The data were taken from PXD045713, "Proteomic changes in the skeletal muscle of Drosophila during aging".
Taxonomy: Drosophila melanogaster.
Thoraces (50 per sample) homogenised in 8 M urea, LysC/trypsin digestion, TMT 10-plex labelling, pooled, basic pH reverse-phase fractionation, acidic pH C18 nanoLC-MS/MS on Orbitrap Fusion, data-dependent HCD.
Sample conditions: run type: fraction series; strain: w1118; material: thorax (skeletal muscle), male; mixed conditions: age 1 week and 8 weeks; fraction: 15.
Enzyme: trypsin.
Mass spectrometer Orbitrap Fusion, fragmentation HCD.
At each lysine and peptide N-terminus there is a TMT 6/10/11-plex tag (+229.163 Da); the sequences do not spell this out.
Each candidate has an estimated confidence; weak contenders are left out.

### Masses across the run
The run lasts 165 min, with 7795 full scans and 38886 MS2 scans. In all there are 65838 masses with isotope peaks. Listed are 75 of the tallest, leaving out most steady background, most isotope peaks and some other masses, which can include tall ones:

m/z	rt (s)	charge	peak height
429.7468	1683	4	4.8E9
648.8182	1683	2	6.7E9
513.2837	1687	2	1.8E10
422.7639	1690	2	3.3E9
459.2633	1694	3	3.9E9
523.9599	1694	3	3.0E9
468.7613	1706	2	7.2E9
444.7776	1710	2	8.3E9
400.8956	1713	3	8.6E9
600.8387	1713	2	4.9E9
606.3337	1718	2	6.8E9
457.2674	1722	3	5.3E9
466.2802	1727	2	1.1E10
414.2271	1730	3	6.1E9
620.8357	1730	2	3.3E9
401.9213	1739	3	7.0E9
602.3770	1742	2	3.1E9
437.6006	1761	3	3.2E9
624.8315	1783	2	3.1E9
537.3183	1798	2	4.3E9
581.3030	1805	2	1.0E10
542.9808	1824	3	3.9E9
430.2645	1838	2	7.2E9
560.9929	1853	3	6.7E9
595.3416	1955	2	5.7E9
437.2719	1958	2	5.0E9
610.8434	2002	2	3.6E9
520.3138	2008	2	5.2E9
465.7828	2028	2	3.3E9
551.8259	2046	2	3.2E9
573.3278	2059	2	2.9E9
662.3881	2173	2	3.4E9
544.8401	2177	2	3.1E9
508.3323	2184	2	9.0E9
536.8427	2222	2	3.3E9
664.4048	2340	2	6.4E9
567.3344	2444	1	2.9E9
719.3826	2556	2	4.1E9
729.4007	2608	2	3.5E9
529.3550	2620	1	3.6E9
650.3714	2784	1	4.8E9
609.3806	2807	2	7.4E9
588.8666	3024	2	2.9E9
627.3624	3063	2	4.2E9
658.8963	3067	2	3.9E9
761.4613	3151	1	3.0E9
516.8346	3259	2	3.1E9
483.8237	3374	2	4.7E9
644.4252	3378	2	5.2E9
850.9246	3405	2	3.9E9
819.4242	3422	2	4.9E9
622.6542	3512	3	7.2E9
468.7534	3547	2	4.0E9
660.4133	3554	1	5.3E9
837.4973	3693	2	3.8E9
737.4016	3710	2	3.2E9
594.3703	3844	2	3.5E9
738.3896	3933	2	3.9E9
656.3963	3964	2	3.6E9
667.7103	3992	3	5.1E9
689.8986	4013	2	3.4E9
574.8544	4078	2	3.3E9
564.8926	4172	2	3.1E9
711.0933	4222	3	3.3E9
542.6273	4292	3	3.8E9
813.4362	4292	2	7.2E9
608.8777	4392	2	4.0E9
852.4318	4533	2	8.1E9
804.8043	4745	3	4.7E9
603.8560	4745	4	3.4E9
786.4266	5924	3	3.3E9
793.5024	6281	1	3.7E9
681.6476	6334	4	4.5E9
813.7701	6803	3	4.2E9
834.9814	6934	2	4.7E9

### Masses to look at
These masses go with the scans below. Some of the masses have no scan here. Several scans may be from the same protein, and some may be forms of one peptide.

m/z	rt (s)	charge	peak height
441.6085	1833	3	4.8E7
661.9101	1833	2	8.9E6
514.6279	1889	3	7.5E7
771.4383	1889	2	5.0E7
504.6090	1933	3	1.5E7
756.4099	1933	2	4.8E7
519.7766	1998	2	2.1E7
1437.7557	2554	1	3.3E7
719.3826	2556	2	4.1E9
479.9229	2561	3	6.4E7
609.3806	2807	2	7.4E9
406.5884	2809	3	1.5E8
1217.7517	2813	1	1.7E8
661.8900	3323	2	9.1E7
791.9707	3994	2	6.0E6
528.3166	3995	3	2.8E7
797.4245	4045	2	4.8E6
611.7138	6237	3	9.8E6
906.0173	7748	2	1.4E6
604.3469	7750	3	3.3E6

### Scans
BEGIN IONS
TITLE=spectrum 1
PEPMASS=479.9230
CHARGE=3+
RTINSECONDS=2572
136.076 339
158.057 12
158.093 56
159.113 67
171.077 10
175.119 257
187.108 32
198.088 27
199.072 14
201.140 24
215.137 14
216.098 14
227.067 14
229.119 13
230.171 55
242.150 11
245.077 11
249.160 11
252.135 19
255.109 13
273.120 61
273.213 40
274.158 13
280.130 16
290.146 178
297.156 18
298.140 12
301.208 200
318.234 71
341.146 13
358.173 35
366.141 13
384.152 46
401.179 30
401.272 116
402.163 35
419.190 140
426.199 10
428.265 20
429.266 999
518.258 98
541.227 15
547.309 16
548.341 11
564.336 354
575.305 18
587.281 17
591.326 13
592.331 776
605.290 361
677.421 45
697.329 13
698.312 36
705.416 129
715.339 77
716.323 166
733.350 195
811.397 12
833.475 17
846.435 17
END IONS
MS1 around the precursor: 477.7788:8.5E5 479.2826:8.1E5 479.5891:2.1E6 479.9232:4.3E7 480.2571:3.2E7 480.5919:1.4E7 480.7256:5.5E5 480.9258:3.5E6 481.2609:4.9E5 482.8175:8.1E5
Labelled peaks: 429.266 (b2), 592.331 (b3), 605.290 (y5), 564.336 (a3), 136.076 (Imm-Y), 175.119 (y1), 301.208 (b1), 733.350 (y6), 290.146 (y2), 716.323 (y6-NH3), 419.190 (y3), 705.416 (b4), 401.272 (a2), 518.258 (y4), 715.339 (y6-H2O), 159.113 (int(SV-CO)), 273.120 (y2-NH3), 158.093 (y1-NH3), 230.171 (cleaved tag), 677.421 (a4), 273.213 (a1), 358.173 (y6-H2O^2+), 402.163 (y3-NH3), 187.108 (int(SV)), 401.179 (y3-H2O), 198.088 (int(QS-H2O)), 575.305 (b3-NH3), 833.475 (b5), 846.435 (y7), 587.281 (y5-H2O), 216.098 (int(QS)), 227.067 (int(ED-H2O)), 229.119 (int(VE)), 245.077 (int(ED)), 242.150 (int(LQ))
Best match: AQYLQSVEDR
Conf.: almost certain
From: Succinate dehydrogenase [ubiquinone] iron-sulfur subunit, mitochondrial (SdhB, P21914)

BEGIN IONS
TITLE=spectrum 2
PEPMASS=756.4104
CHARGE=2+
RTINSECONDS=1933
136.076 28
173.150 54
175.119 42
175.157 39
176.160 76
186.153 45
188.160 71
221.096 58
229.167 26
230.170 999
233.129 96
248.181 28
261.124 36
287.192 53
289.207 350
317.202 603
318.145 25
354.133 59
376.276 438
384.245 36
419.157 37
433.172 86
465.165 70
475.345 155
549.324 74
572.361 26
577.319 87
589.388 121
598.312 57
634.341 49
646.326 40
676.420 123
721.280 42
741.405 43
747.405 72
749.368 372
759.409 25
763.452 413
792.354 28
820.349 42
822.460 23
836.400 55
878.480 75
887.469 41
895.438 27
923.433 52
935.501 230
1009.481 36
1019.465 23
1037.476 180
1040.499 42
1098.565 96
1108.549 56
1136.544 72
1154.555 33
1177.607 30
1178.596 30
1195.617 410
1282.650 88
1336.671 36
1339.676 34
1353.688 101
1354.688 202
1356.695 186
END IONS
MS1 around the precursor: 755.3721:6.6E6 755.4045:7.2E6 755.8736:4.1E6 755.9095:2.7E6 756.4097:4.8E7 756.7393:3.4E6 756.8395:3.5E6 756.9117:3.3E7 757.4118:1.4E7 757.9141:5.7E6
Labelled peaks: 230.170 (cleaved tag), 317.202 (b1), 376.276 (y1), 763.452 (y5), 1195.617 (y9), 749.368 (b5), 289.207 (a1), 935.501 (y7), 1037.476 (b8), 475.345 (y2), 676.420 (y4), 589.388 (y3), 233.129 (int(PY-CO)), 1098.565 (y8), 577.319 (b3), 433.172 (int(PYGD)), 878.480 (y6), 549.324 (a3), 747.405 (p-H2O^2+), 1136.544 (b9), 598.312 (y9^2+), 1108.549 (a9), 836.400 (b6), 923.433 (b7), 634.341 (b4), 261.124 (int(PY)), 1009.481 (a8), 1178.596 (y9-NH3), 1177.607 (y9-H2O), 136.076 (Imm-Y), 895.438 (a7), 572.361 (y3-NH3), 318.145 (int(PYG)), 1019.465 (b8-H2O)
Best match: SPYGDSSNVK
Conf.: almost certain
From: Centrosome-associated zinc finger protein Cp190 (Cp190, Q24478)

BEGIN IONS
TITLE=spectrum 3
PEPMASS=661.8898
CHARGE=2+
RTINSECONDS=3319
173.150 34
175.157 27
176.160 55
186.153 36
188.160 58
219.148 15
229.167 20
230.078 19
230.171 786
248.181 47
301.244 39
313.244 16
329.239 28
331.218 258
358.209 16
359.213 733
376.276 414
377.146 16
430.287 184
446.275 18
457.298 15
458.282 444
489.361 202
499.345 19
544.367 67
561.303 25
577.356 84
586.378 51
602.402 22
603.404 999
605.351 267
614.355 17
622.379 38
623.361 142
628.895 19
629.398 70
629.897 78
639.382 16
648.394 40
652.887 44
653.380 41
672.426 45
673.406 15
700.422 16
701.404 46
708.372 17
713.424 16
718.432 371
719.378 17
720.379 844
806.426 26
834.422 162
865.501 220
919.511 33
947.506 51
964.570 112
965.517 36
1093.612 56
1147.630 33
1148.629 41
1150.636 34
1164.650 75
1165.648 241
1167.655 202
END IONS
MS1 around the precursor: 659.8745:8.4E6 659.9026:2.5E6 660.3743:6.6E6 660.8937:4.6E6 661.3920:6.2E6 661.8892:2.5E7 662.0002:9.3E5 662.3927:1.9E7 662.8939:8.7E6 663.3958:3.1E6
Labelled peaks: 603.404 (y3), 720.379 (b4), 230.171 (cleaved tag), 359.213 (b1), 458.282 (b2), 376.276 (y1), 718.432 (y4), 605.351 (b3), 331.218 (a1), 865.501 (y5), 489.361 (y2), 430.287 (a2), 834.422 (b5), 964.570 (y6), 577.356 (a3), 586.378 (y3-NH3), 947.506 (b6), 701.404 (y4-NH3), 652.887 (p-H2O^2+), 653.380 (p-NH3^2+), 919.511 (a6), 806.426 (a5), 230.078 (int(DN)), 377.146 (int(FDN)), 700.422 (y4-H2O)
Best match: EVFDNLK
Conf.: almost certain
From: Arginine kinase 1 (Argk1, P48610)

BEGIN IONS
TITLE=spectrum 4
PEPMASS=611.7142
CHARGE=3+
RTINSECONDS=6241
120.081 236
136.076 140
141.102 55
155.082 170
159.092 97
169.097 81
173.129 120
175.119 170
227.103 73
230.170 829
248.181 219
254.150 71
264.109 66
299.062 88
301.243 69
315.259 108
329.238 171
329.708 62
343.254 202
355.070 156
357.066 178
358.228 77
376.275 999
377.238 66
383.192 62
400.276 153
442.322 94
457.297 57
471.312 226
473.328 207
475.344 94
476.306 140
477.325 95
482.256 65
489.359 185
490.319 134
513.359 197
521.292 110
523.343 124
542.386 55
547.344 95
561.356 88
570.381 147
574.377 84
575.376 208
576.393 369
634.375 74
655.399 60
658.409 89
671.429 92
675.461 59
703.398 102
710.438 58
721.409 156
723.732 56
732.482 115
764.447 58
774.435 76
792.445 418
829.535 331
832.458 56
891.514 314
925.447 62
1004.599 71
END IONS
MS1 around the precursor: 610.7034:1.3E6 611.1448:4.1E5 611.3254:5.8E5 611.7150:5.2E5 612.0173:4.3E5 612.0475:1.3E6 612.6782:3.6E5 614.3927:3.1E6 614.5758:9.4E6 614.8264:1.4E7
Labelled peaks: 376.275 (y1), 230.170 (cleaved tag), 792.445 (b5), 576.393 (y3), 829.535 (y6), 891.514 (b6), 489.359 (y2), 721.409 (b4), 136.076 (Imm-Y), 732.482 (y5), 521.292 (b2), 703.398 (b4-H2O), 358.228 (b1), 774.435 (b5-H2O), 634.375 (b3), 1004.599 (b7), 254.150 (int(PGV)), 675.461 (y4), 764.447 (a5)
Best match: QYISAVIPGVSIK
Conf.: almost certain
From: Discs large 5, isoform A (Dlg5, Q9VKG8)

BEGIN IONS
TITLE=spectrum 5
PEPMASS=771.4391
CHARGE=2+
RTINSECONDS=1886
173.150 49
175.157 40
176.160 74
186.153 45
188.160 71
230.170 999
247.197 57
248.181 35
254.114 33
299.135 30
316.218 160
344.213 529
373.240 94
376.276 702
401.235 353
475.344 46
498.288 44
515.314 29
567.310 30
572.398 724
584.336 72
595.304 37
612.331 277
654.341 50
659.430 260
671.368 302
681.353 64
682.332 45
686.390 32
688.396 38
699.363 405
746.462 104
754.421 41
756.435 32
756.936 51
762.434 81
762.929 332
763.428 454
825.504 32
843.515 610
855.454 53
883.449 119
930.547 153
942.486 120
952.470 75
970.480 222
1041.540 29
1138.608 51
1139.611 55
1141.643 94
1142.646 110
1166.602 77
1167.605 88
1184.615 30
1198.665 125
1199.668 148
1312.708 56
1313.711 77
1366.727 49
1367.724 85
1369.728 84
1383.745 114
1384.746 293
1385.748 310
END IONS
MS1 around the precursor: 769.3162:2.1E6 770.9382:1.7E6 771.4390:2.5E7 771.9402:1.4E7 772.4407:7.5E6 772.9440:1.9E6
Labelled peaks: 230.170 (cleaved tag), 572.398 (y3), 376.276 (y1), 843.515 (y6), 344.213 (b1), 763.428 (p-NH3^2+ isotope), 699.363 (b5), 401.235 (b2), 762.929 (p-NH3^2+), 671.368 (a5), 612.331 (b4), 659.430 (y4), 970.480 (b8), 316.218 (a1), 930.547 (y7), 1199.668 (y10 isotope), 1198.665 (y10), 942.486 (a8), 883.449 (b7), 1142.646 (y9 isotope), 746.462 (y5), 373.240 (a2), 1141.643 (y9), 1167.605 (b10 isotope), 762.434 (p-H2O^2+), 1166.602 (b10), 952.470 (b8-H2O), 584.336 (a4), 681.353 (b5-H2O), 1139.611 (a10 isotope), 855.454 (a7), 1138.608 (a10), 475.344 (y2), 682.332 (b5-NH3), 498.288 (b3), 595.304 (b4-NH3), 825.504 (y6-H2O), 299.135 (int(PNS))
Best match: NGPNSPSSPVK
Conf.: almost certain
From: Microtubule-associated protein (tau, Q9VB15)

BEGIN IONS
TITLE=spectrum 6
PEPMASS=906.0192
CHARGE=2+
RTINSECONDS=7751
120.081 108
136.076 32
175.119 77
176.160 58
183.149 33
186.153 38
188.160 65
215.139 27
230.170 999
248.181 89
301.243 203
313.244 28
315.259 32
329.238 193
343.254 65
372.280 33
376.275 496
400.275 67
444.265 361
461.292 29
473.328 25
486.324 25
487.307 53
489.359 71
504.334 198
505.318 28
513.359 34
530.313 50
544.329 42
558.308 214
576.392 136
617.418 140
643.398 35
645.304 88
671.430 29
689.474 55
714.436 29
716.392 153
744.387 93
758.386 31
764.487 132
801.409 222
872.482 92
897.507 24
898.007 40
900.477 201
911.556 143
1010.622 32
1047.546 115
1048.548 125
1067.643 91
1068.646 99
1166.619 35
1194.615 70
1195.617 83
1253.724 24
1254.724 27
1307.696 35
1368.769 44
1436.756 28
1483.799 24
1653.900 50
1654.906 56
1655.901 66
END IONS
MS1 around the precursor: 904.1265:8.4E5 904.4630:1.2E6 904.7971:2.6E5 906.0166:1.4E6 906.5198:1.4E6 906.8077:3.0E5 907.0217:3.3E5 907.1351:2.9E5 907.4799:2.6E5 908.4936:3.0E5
Labelled peaks: 230.170 (cleaved tag), 376.275 (y1), 444.265 (b2), 801.409 (b5), 558.308 (b3), 301.243 (a1), 900.477 (b6), 504.334 (y2), 329.238 (b1), 716.392 (a4), 911.556 (y5), 617.418 (y3), 764.487 (y4), 1048.548 (b7 isotope), 1047.546 (b7), 120.081 (Imm-F), 1068.646 (y7 isotope), 744.387 (b4), 872.482 (a6), 1067.643 (y7), 1195.617 (b8 isotope), 1194.615 (b8), 487.307 (y2-NH3), 530.313 (a3), 898.007 (p-NH3^2+ isotope), 1166.619 (a8), 1307.696 (b9), 1010.622 (y6), 1254.724 (y8 isotope), 486.324 (y2-H2O), 1253.724 (y8), 897.507 (p-NH3^2+)
Best match: VDNWGVFFLQK
Conf.: almost certain
From: Centrosome-associated zinc finger protein Cp190 (Cp190, Q24478)

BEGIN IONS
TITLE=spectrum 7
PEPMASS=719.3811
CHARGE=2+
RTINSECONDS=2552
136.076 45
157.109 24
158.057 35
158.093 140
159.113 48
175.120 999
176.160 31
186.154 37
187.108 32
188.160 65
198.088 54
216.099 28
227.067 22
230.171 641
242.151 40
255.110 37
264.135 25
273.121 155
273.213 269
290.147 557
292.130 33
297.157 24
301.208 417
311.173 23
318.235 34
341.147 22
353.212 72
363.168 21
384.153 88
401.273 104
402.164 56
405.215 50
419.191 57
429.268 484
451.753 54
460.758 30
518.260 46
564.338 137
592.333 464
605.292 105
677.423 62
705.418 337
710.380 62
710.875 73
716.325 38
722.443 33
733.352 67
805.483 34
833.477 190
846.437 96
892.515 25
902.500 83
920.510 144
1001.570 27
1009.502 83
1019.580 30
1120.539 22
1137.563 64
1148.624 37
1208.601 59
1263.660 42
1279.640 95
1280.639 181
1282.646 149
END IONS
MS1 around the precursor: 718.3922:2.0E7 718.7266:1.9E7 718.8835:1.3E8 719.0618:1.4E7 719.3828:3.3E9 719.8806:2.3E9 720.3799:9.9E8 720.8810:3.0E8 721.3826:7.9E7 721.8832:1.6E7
Same neutral mass as scan 1, at another charge and at about the same time. Recurring here: that scan's b5, y1, y2, y3, y4, y5, y6 and y7.
Labelled peaks: 175.120 (y1), 230.171 (cleaved tag), 290.147 (y2), 429.268 (b2), 592.333 (b3), 301.208 (b1), 705.418 (b4), 273.213 (a1), 833.477 (b5), 273.121 (y2-NH3), 920.510 (b6), 158.093 (y1-NH3), 564.338 (a3), 605.292 (y5), 401.273 (a2), 846.437 (y7), 902.500 (b6-H2O), 1009.502 (y8), 710.875 (p-NH3^2+), 733.352 (y6), 1137.563 (y9), 710.380 (p-H2O^2+), 677.423 (a4), 419.191 (y3), 402.164 (y3-NH3), 198.088 (int(QS-H2O)), 405.215 (int(QYL)), 159.113 (int(SV-CO)), 518.260 (y4), 136.076 (Imm-Y), 1263.660 (b9), 242.151 (int(LQ)), 716.325 (y6-NH3), 1148.624 (b8), 805.483 (a5), 292.130 (int(QY)), 187.108 (int(SV)), 1019.580 (b7), 216.099 (int(QS)), 1001.570 (b7-H2O), 264.135 (int(QY-CO)), 892.515 (a6), 157.109 (y1-H2O), 1120.539 (y9-NH3)
Best match: AQYLQSVEDR
Conf.: almost certain
From: Succinate dehydrogenase [ubiquinone] iron-sulfur subunit, mitochondrial (SdhB, P21914)

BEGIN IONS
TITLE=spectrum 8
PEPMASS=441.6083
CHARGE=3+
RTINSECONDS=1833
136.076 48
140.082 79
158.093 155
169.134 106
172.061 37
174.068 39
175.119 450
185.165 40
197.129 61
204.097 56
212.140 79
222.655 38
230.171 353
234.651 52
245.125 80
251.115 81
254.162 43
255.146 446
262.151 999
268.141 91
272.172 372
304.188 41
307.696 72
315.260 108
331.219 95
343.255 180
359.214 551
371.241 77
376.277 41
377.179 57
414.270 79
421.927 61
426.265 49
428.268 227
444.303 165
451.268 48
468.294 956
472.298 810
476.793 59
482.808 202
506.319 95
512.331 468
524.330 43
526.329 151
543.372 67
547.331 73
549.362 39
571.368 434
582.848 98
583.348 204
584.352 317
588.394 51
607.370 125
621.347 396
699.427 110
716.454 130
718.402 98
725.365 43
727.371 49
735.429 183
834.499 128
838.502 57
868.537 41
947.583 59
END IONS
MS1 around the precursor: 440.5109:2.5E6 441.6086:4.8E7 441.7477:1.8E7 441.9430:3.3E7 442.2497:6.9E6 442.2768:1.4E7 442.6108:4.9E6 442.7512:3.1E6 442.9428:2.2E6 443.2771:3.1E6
Labelled peaks: 468.294 (y4), 472.298 (b2), 359.214 (b1), 175.119 (y1), 255.146 (y2-NH3), 571.368 (b3), 272.172 (y2), 230.171 (cleaved tag), 428.268 (b5^2+), 482.808 (y8^2+), 735.429 (y6-NH3), 444.303 (a2), 158.093 (y1-NH3), 526.329 (b7^2+), 834.499 (y7-NH3), 607.370 (y5-NH3), 699.427 (b4), 169.134 (int(PV-CO)), 331.219 (a1), 371.241 (y3), 543.372 (a3), 197.129 (int(PV)), 476.793 (b6^2+), 947.583 (y8-NH3), 838.502 (b5-NH3), 234.651 (y4^2+), 426.265 (y7^2+), 451.268 (y4-NH3), 254.162 (y2-H2O), 304.188 (y5-NH3^2+)
Best match: EIVQRPVPR
Conf.: almost certain
From: CDP-diacylglycerol--glycerol-3-phosphate 3-phosphatidyltransferase (PGS1, Q8SYL0)

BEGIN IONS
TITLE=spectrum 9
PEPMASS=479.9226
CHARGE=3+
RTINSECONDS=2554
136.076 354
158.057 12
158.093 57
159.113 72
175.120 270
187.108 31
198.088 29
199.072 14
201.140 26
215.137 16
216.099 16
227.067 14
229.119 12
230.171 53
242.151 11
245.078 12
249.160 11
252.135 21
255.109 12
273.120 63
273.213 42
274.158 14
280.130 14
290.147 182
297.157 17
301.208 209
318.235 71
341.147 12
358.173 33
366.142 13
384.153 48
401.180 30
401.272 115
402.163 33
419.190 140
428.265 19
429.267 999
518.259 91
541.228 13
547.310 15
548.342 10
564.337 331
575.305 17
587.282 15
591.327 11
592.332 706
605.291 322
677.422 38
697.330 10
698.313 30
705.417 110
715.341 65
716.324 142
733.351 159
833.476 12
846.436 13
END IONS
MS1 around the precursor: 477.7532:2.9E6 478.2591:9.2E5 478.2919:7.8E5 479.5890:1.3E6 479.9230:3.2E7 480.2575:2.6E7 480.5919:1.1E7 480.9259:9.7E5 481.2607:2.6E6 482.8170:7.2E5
Same precursor as scan 1 and at about the same time. Shared peaks include scan 1's b5, y1, y2, y3, y4, y5, y6 and y7.
Labelled peaks: 429.267 (b2), 592.332 (b3), 136.076 (Imm-Y), 564.337 (a3), 605.291 (y5), 175.120 (y1), 301.208 (b1), 290.147 (y2), 733.351 (y6), 716.324 (y6-NH3), 419.190 (y3), 401.272 (a2), 705.417 (b4), 518.259 (y4), 159.113 (int(SV-CO)), 715.341 (y6-H2O), 273.120 (y2-NH3), 158.093 (y1-NH3), 230.171 (cleaved tag), 273.213 (a1), 677.422 (a4), 358.173 (y6-H2O^2+), 402.163 (y3-NH3), 187.108 (int(SV)), 401.180 (y3-H2O), 198.088 (int(QS-H2O)), 575.305 (b3-NH3), 216.099 (int(QS)), 587.282 (y5-H2O), 227.067 (int(ED-H2O)), 846.436 (y7), 833.476 (b5), 229.119 (int(VE)), 245.078 (int(ED)), 242.151 (int(LQ))
Best match: AQYLQSVEDR
Conf.: almost certain
From: Succinate dehydrogenase [ubiquinone] iron-sulfur subunit, mitochondrial (SdhB, P21914)

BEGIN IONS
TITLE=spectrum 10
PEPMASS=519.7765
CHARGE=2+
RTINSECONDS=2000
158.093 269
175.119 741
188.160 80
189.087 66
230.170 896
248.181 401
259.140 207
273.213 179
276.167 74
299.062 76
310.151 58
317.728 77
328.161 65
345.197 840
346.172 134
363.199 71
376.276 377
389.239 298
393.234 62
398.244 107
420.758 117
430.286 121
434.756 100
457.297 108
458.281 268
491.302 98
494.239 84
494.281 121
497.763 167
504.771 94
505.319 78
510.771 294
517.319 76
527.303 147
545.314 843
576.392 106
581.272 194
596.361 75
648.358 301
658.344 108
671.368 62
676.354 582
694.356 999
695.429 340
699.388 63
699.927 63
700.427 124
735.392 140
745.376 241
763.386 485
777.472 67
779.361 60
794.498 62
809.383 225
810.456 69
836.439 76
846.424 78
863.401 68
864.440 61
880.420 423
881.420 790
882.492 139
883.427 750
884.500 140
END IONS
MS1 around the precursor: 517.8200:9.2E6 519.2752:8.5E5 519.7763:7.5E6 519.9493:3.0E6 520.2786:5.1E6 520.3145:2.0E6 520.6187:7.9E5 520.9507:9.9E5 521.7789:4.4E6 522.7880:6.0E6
Labelled peaks: 694.356 (y6), 230.170 (cleaved tag), 545.314 (b3), 345.197 (b1), 175.119 (y1), 676.354 (b4), 763.386 (b5), 648.358 (a4), 510.771 (p-H2O^2+), 158.093 (y1-NH3), 458.281 (b2), 745.376 (b5-H2O), 259.140 (y2-NH3), 581.272 (y5), 527.303 (b3-H2O), 735.392 (a5), 346.172 (y3-NH3), 430.286 (a2), 658.344 (b4-H2O), 494.239 (y4), 846.424 (b6-H2O), 517.319 (a3), 836.439 (a6), 276.167 (y2), 363.199 (y3), 189.087 (int(ST)), 864.440 (b6)
Best match: DLSMSTR
Conf.: almost certain
From: Zinc finger protein 330 homolog (Noa36, Q9VAU9)

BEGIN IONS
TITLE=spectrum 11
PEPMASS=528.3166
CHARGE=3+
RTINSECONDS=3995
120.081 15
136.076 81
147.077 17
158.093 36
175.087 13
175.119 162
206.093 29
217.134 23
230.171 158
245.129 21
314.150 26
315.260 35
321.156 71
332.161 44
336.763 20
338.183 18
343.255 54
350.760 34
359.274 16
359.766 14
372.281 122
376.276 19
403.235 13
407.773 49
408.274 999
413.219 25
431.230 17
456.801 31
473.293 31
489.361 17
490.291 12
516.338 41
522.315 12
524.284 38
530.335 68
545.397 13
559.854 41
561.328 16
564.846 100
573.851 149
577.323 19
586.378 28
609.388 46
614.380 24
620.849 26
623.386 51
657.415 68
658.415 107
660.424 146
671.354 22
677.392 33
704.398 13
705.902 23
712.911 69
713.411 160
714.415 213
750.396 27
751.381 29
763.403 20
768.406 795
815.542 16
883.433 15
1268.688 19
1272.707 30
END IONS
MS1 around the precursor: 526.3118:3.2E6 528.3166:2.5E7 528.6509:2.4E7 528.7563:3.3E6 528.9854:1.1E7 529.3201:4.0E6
Labelled peaks: 408.274 (b3^2+), 768.406 (y6), 175.119 (y1), 230.171 (cleaved tag), 573.851 (b6^2+), 564.846 (b6-H2O^2+), 136.076 (Imm-Y), 321.156 (y2-NH3), 530.335 (b5^2+), 343.255 (b1), 623.386 (b7^2+), 332.161 (int(PFS)), 524.284 (y4), 158.093 (y1-NH3), 315.260 (a1), 350.760 (b2^2+), 473.293 (int(KD)), 456.801 (b4^2+), 751.381 (y6-NH3), 750.396 (y6-H2O), 314.150 (int(PFS-H2O)), 620.849 (y8^2+), 614.380 (b7-H2O^2+), 217.134 (int(PF-CO)), 671.354 (y5), 245.129 (int(PF)), 338.183 (y2), 431.230 (int(PFSV)), 815.542 (b3), 883.433 (y7), 120.081 (Imm-F), 522.315 (p-H2O^3+)
Best match: LKDPFSVYR
Conf.: almost certain
From: Succinate dehydrogenase [ubiquinone] iron-sulfur subunit, mitochondrial (SdhB, P21914)

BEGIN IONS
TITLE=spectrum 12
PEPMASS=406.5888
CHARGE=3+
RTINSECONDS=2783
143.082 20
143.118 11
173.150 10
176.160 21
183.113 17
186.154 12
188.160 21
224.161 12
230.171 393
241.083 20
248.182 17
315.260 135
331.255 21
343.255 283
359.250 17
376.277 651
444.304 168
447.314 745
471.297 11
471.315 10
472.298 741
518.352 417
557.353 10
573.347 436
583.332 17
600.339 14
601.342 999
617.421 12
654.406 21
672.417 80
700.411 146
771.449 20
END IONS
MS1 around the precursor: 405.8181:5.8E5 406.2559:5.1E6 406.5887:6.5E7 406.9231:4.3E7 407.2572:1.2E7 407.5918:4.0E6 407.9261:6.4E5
Labelled peaks: 601.342 (b3), 447.314 (y2), 472.298 (b2), 376.277 (y1), 573.347 (a3), 518.352 (y3), 230.171 (cleaved tag), 343.255 (b1), 444.304 (a2), 700.411 (b4), 315.260 (a1), 672.417 (a4), 771.449 (b5), 143.082 (int(AA)), 583.332 (b3-H2O), 359.250 (y1-NH3), 224.161 (y2^2+), 617.421 (y4)
Best match: LEEVAAK
Conf.: almost certain
From: Arginine kinase 1 (Argk1, P48610)

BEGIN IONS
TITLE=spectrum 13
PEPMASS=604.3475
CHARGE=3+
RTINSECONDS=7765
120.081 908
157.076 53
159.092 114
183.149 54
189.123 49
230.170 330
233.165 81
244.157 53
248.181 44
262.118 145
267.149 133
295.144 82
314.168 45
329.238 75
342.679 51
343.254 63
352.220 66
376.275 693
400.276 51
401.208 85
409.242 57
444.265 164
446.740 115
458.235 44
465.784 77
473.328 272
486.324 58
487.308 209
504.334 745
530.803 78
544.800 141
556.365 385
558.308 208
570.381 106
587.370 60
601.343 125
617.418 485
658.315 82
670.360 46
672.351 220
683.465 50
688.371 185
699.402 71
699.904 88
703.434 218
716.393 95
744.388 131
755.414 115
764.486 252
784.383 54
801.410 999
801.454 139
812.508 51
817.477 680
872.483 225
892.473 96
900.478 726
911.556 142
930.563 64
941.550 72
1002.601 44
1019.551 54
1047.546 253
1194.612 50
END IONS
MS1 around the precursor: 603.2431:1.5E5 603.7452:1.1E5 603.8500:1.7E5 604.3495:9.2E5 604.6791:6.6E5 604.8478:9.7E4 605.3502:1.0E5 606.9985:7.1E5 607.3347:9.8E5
The same neutral mass as scan 6, in a different charge state and at about the same time. Recurring here: scan 6's b6, b7, b8, y1, y2, y3, y4 and y5.
Labelled peaks: 801.410 (b5), 120.081 (Imm-F), 504.334 (y2), 900.478 (b6), 376.275 (y1), 617.418 (y3), 230.170 (cleaved tag), 1047.546 (b7), 764.486 (y4), 872.483 (a6), 487.308 (y2-NH3), 558.308 (b3), 444.265 (b2), 911.556 (y5), 267.149 (int(FF-CO)), 744.388 (b4), 159.092 (Imm-W), 716.393 (a4), 295.144 (int(FF)), 329.238 (b1), 486.324 (y2-H2O), 784.383 (b5-NH3), 1019.551 (a7), 244.157 (y2-NH3^2+), 1194.612 (b8)
Best match: VDNWGVFFLQK
Conf.: almost certain
From: Centrosome-associated zinc finger protein Cp190 (Cp190, Q24478)

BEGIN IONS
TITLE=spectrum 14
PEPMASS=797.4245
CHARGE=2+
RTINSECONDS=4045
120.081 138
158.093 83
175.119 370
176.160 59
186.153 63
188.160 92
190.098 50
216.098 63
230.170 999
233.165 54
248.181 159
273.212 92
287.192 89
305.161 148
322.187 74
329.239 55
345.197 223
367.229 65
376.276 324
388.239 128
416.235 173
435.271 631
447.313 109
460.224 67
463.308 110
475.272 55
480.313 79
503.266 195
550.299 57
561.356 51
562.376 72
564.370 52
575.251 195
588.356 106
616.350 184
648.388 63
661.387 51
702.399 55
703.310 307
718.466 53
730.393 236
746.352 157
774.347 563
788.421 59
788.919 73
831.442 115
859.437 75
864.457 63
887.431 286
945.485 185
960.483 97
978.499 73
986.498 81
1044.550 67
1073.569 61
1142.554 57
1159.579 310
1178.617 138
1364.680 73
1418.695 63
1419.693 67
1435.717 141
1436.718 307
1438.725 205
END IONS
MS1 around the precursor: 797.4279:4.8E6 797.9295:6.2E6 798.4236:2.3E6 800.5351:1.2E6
Labelled peaks: 230.170 (cleaved tag), 435.271 (y3), 175.119 (y1), 1159.579 (b9), 730.393 (b5), 503.266 (b3), 945.485 (b7), 616.350 (b4), 416.235 (b2), 305.161 (y2-NH3), 120.081 (Imm-F), 1178.617 (y10), 388.239 (a2), 831.442 (b6), 588.356 (a4), 960.483 (y8-H2O), 287.192 (b1), 158.093 (y1-NH3), 322.187 (y2), 978.499 (y8), 788.919 (p-NH3^2+), 1044.550 (b8), 864.457 (y7), 216.098 (int(NT)), 1073.569 (y9-H2O), 788.421 (p-H2O^2+), 550.299 (y4), 1142.554 (b9-NH3), 475.272 (a3), 702.399 (a5)
Best match: GESLNTNVDLFR
Conf.: almost certain
From: O-phosphoseryl-tRNA(Sec) selenium transferase (SecS, Q9VNE3)

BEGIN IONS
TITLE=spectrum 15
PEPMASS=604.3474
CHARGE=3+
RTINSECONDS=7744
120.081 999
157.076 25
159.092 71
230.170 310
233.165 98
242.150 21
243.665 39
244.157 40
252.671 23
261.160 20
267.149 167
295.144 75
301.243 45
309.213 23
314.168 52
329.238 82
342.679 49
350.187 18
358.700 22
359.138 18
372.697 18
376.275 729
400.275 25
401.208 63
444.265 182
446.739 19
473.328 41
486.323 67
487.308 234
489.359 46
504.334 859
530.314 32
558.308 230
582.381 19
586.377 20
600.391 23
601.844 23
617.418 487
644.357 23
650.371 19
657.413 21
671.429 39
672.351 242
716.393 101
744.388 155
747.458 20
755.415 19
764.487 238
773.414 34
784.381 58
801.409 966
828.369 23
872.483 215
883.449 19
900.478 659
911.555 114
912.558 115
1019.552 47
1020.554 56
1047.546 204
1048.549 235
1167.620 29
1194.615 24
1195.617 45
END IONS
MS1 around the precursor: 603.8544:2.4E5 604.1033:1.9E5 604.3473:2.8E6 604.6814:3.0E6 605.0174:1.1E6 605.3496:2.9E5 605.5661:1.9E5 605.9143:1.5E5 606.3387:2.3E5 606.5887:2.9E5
Same precursor as scan 13 and at about the same time. Recurring here: that scan's b6, b7, b8, y1, y2, y3, y4 and y5.
Labelled peaks: 120.081 (Imm-F), 801.409 (b5), 504.334 (y2), 376.275 (y1), 900.478 (b6), 617.418 (y3), 230.170 (cleaved tag), 764.487 (y4), 1048.549 (b7 isotope), 487.308 (y2-NH3), 558.308 (b3), 872.483 (a6), 1047.546 (b7), 444.265 (b2), 267.149 (int(FF-CO)), 744.388 (b4), 912.558 (y5 isotope), 911.555 (y5), 716.393 (a4), 233.165 (int(FL-CO)), 329.238 (b1), 295.144 (int(FF)), 159.092 (Imm-W), 486.323 (y2-H2O), 784.381 (b5-NH3), 1020.554 (a7 isotope), 1019.552 (a7), 301.243 (a1), 244.157 (y2-NH3^2+), 773.414 (a5), 530.314 (a3), 1194.615 (b8), 309.213 (y3^2+), 600.391 (y3-NH3), 252.671 (y2^2+), 242.150 (int(LQ)), 261.160 (int(FL)), 747.458 (y4-NH3), 883.449 (b6-NH3)
Best match: VDNWGVFFLQK
Conf.: almost certain
From: Centrosome-associated zinc finger protein Cp190 (Cp190, Q24478)

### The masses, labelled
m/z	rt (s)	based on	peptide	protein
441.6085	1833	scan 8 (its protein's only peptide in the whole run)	EIVQRPVPR	PGS1 (rests on one peptide)
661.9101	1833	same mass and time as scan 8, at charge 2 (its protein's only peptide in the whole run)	EIVQRPVPR	PGS1 (rests on one peptide)
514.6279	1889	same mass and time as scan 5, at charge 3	NGPNSPSSPVK	tau
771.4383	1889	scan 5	NGPNSPSSPVK	tau
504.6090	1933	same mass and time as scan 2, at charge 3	SPYGDSSNVK	Cp190
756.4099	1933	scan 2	SPYGDSSNVK	Cp190
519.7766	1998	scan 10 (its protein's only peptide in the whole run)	DLSMSTR	Noa36 (rests on one peptide)
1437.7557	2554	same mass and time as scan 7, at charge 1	AQYLQSVEDR	SdhB
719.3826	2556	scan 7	AQYLQSVEDR	SdhB
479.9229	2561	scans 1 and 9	AQYLQSVEDR	SdhB
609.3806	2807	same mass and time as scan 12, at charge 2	LEEVAAK	Argk1
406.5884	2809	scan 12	LEEVAAK	Argk1
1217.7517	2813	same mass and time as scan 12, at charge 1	LEEVAAK	Argk1
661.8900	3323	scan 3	EVFDNLK	Argk1
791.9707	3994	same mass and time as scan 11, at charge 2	LKDPFSVYR	SdhB
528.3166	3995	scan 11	LKDPFSVYR	SdhB
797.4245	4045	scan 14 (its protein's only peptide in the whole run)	GESLNTNVDLFR	SecS (rests on one peptide)
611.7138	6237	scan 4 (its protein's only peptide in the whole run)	QYISAVIPGVSIK	Dlg5 (rests on one peptide)
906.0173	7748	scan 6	VDNWGVFFLQK	Cp190
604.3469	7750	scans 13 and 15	VDNWGVFFLQK	Cp190

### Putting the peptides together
- Scans 1, 7, 9 and 11: 2 peptides of Succinate dehydrogenase [ubiquinone] iron-sulfur subunit, mitochondrial (SdhB, P21914). These scans cover residues 177-186 and 243-251 of its 297 residues.
- Scans 2, 6, 13 and 15: 2 peptides of Centrosome-associated zinc finger protein Cp190 (Cp190, Q24478). These scans cover residues 9-19 and 197-206 of its 1096 residues.
- Scans 3 and 12: 2 peptides of Arginine kinase 1 (Argk1, P48610). These scans cover residues 33-39 and 297-303 of its 356 residues.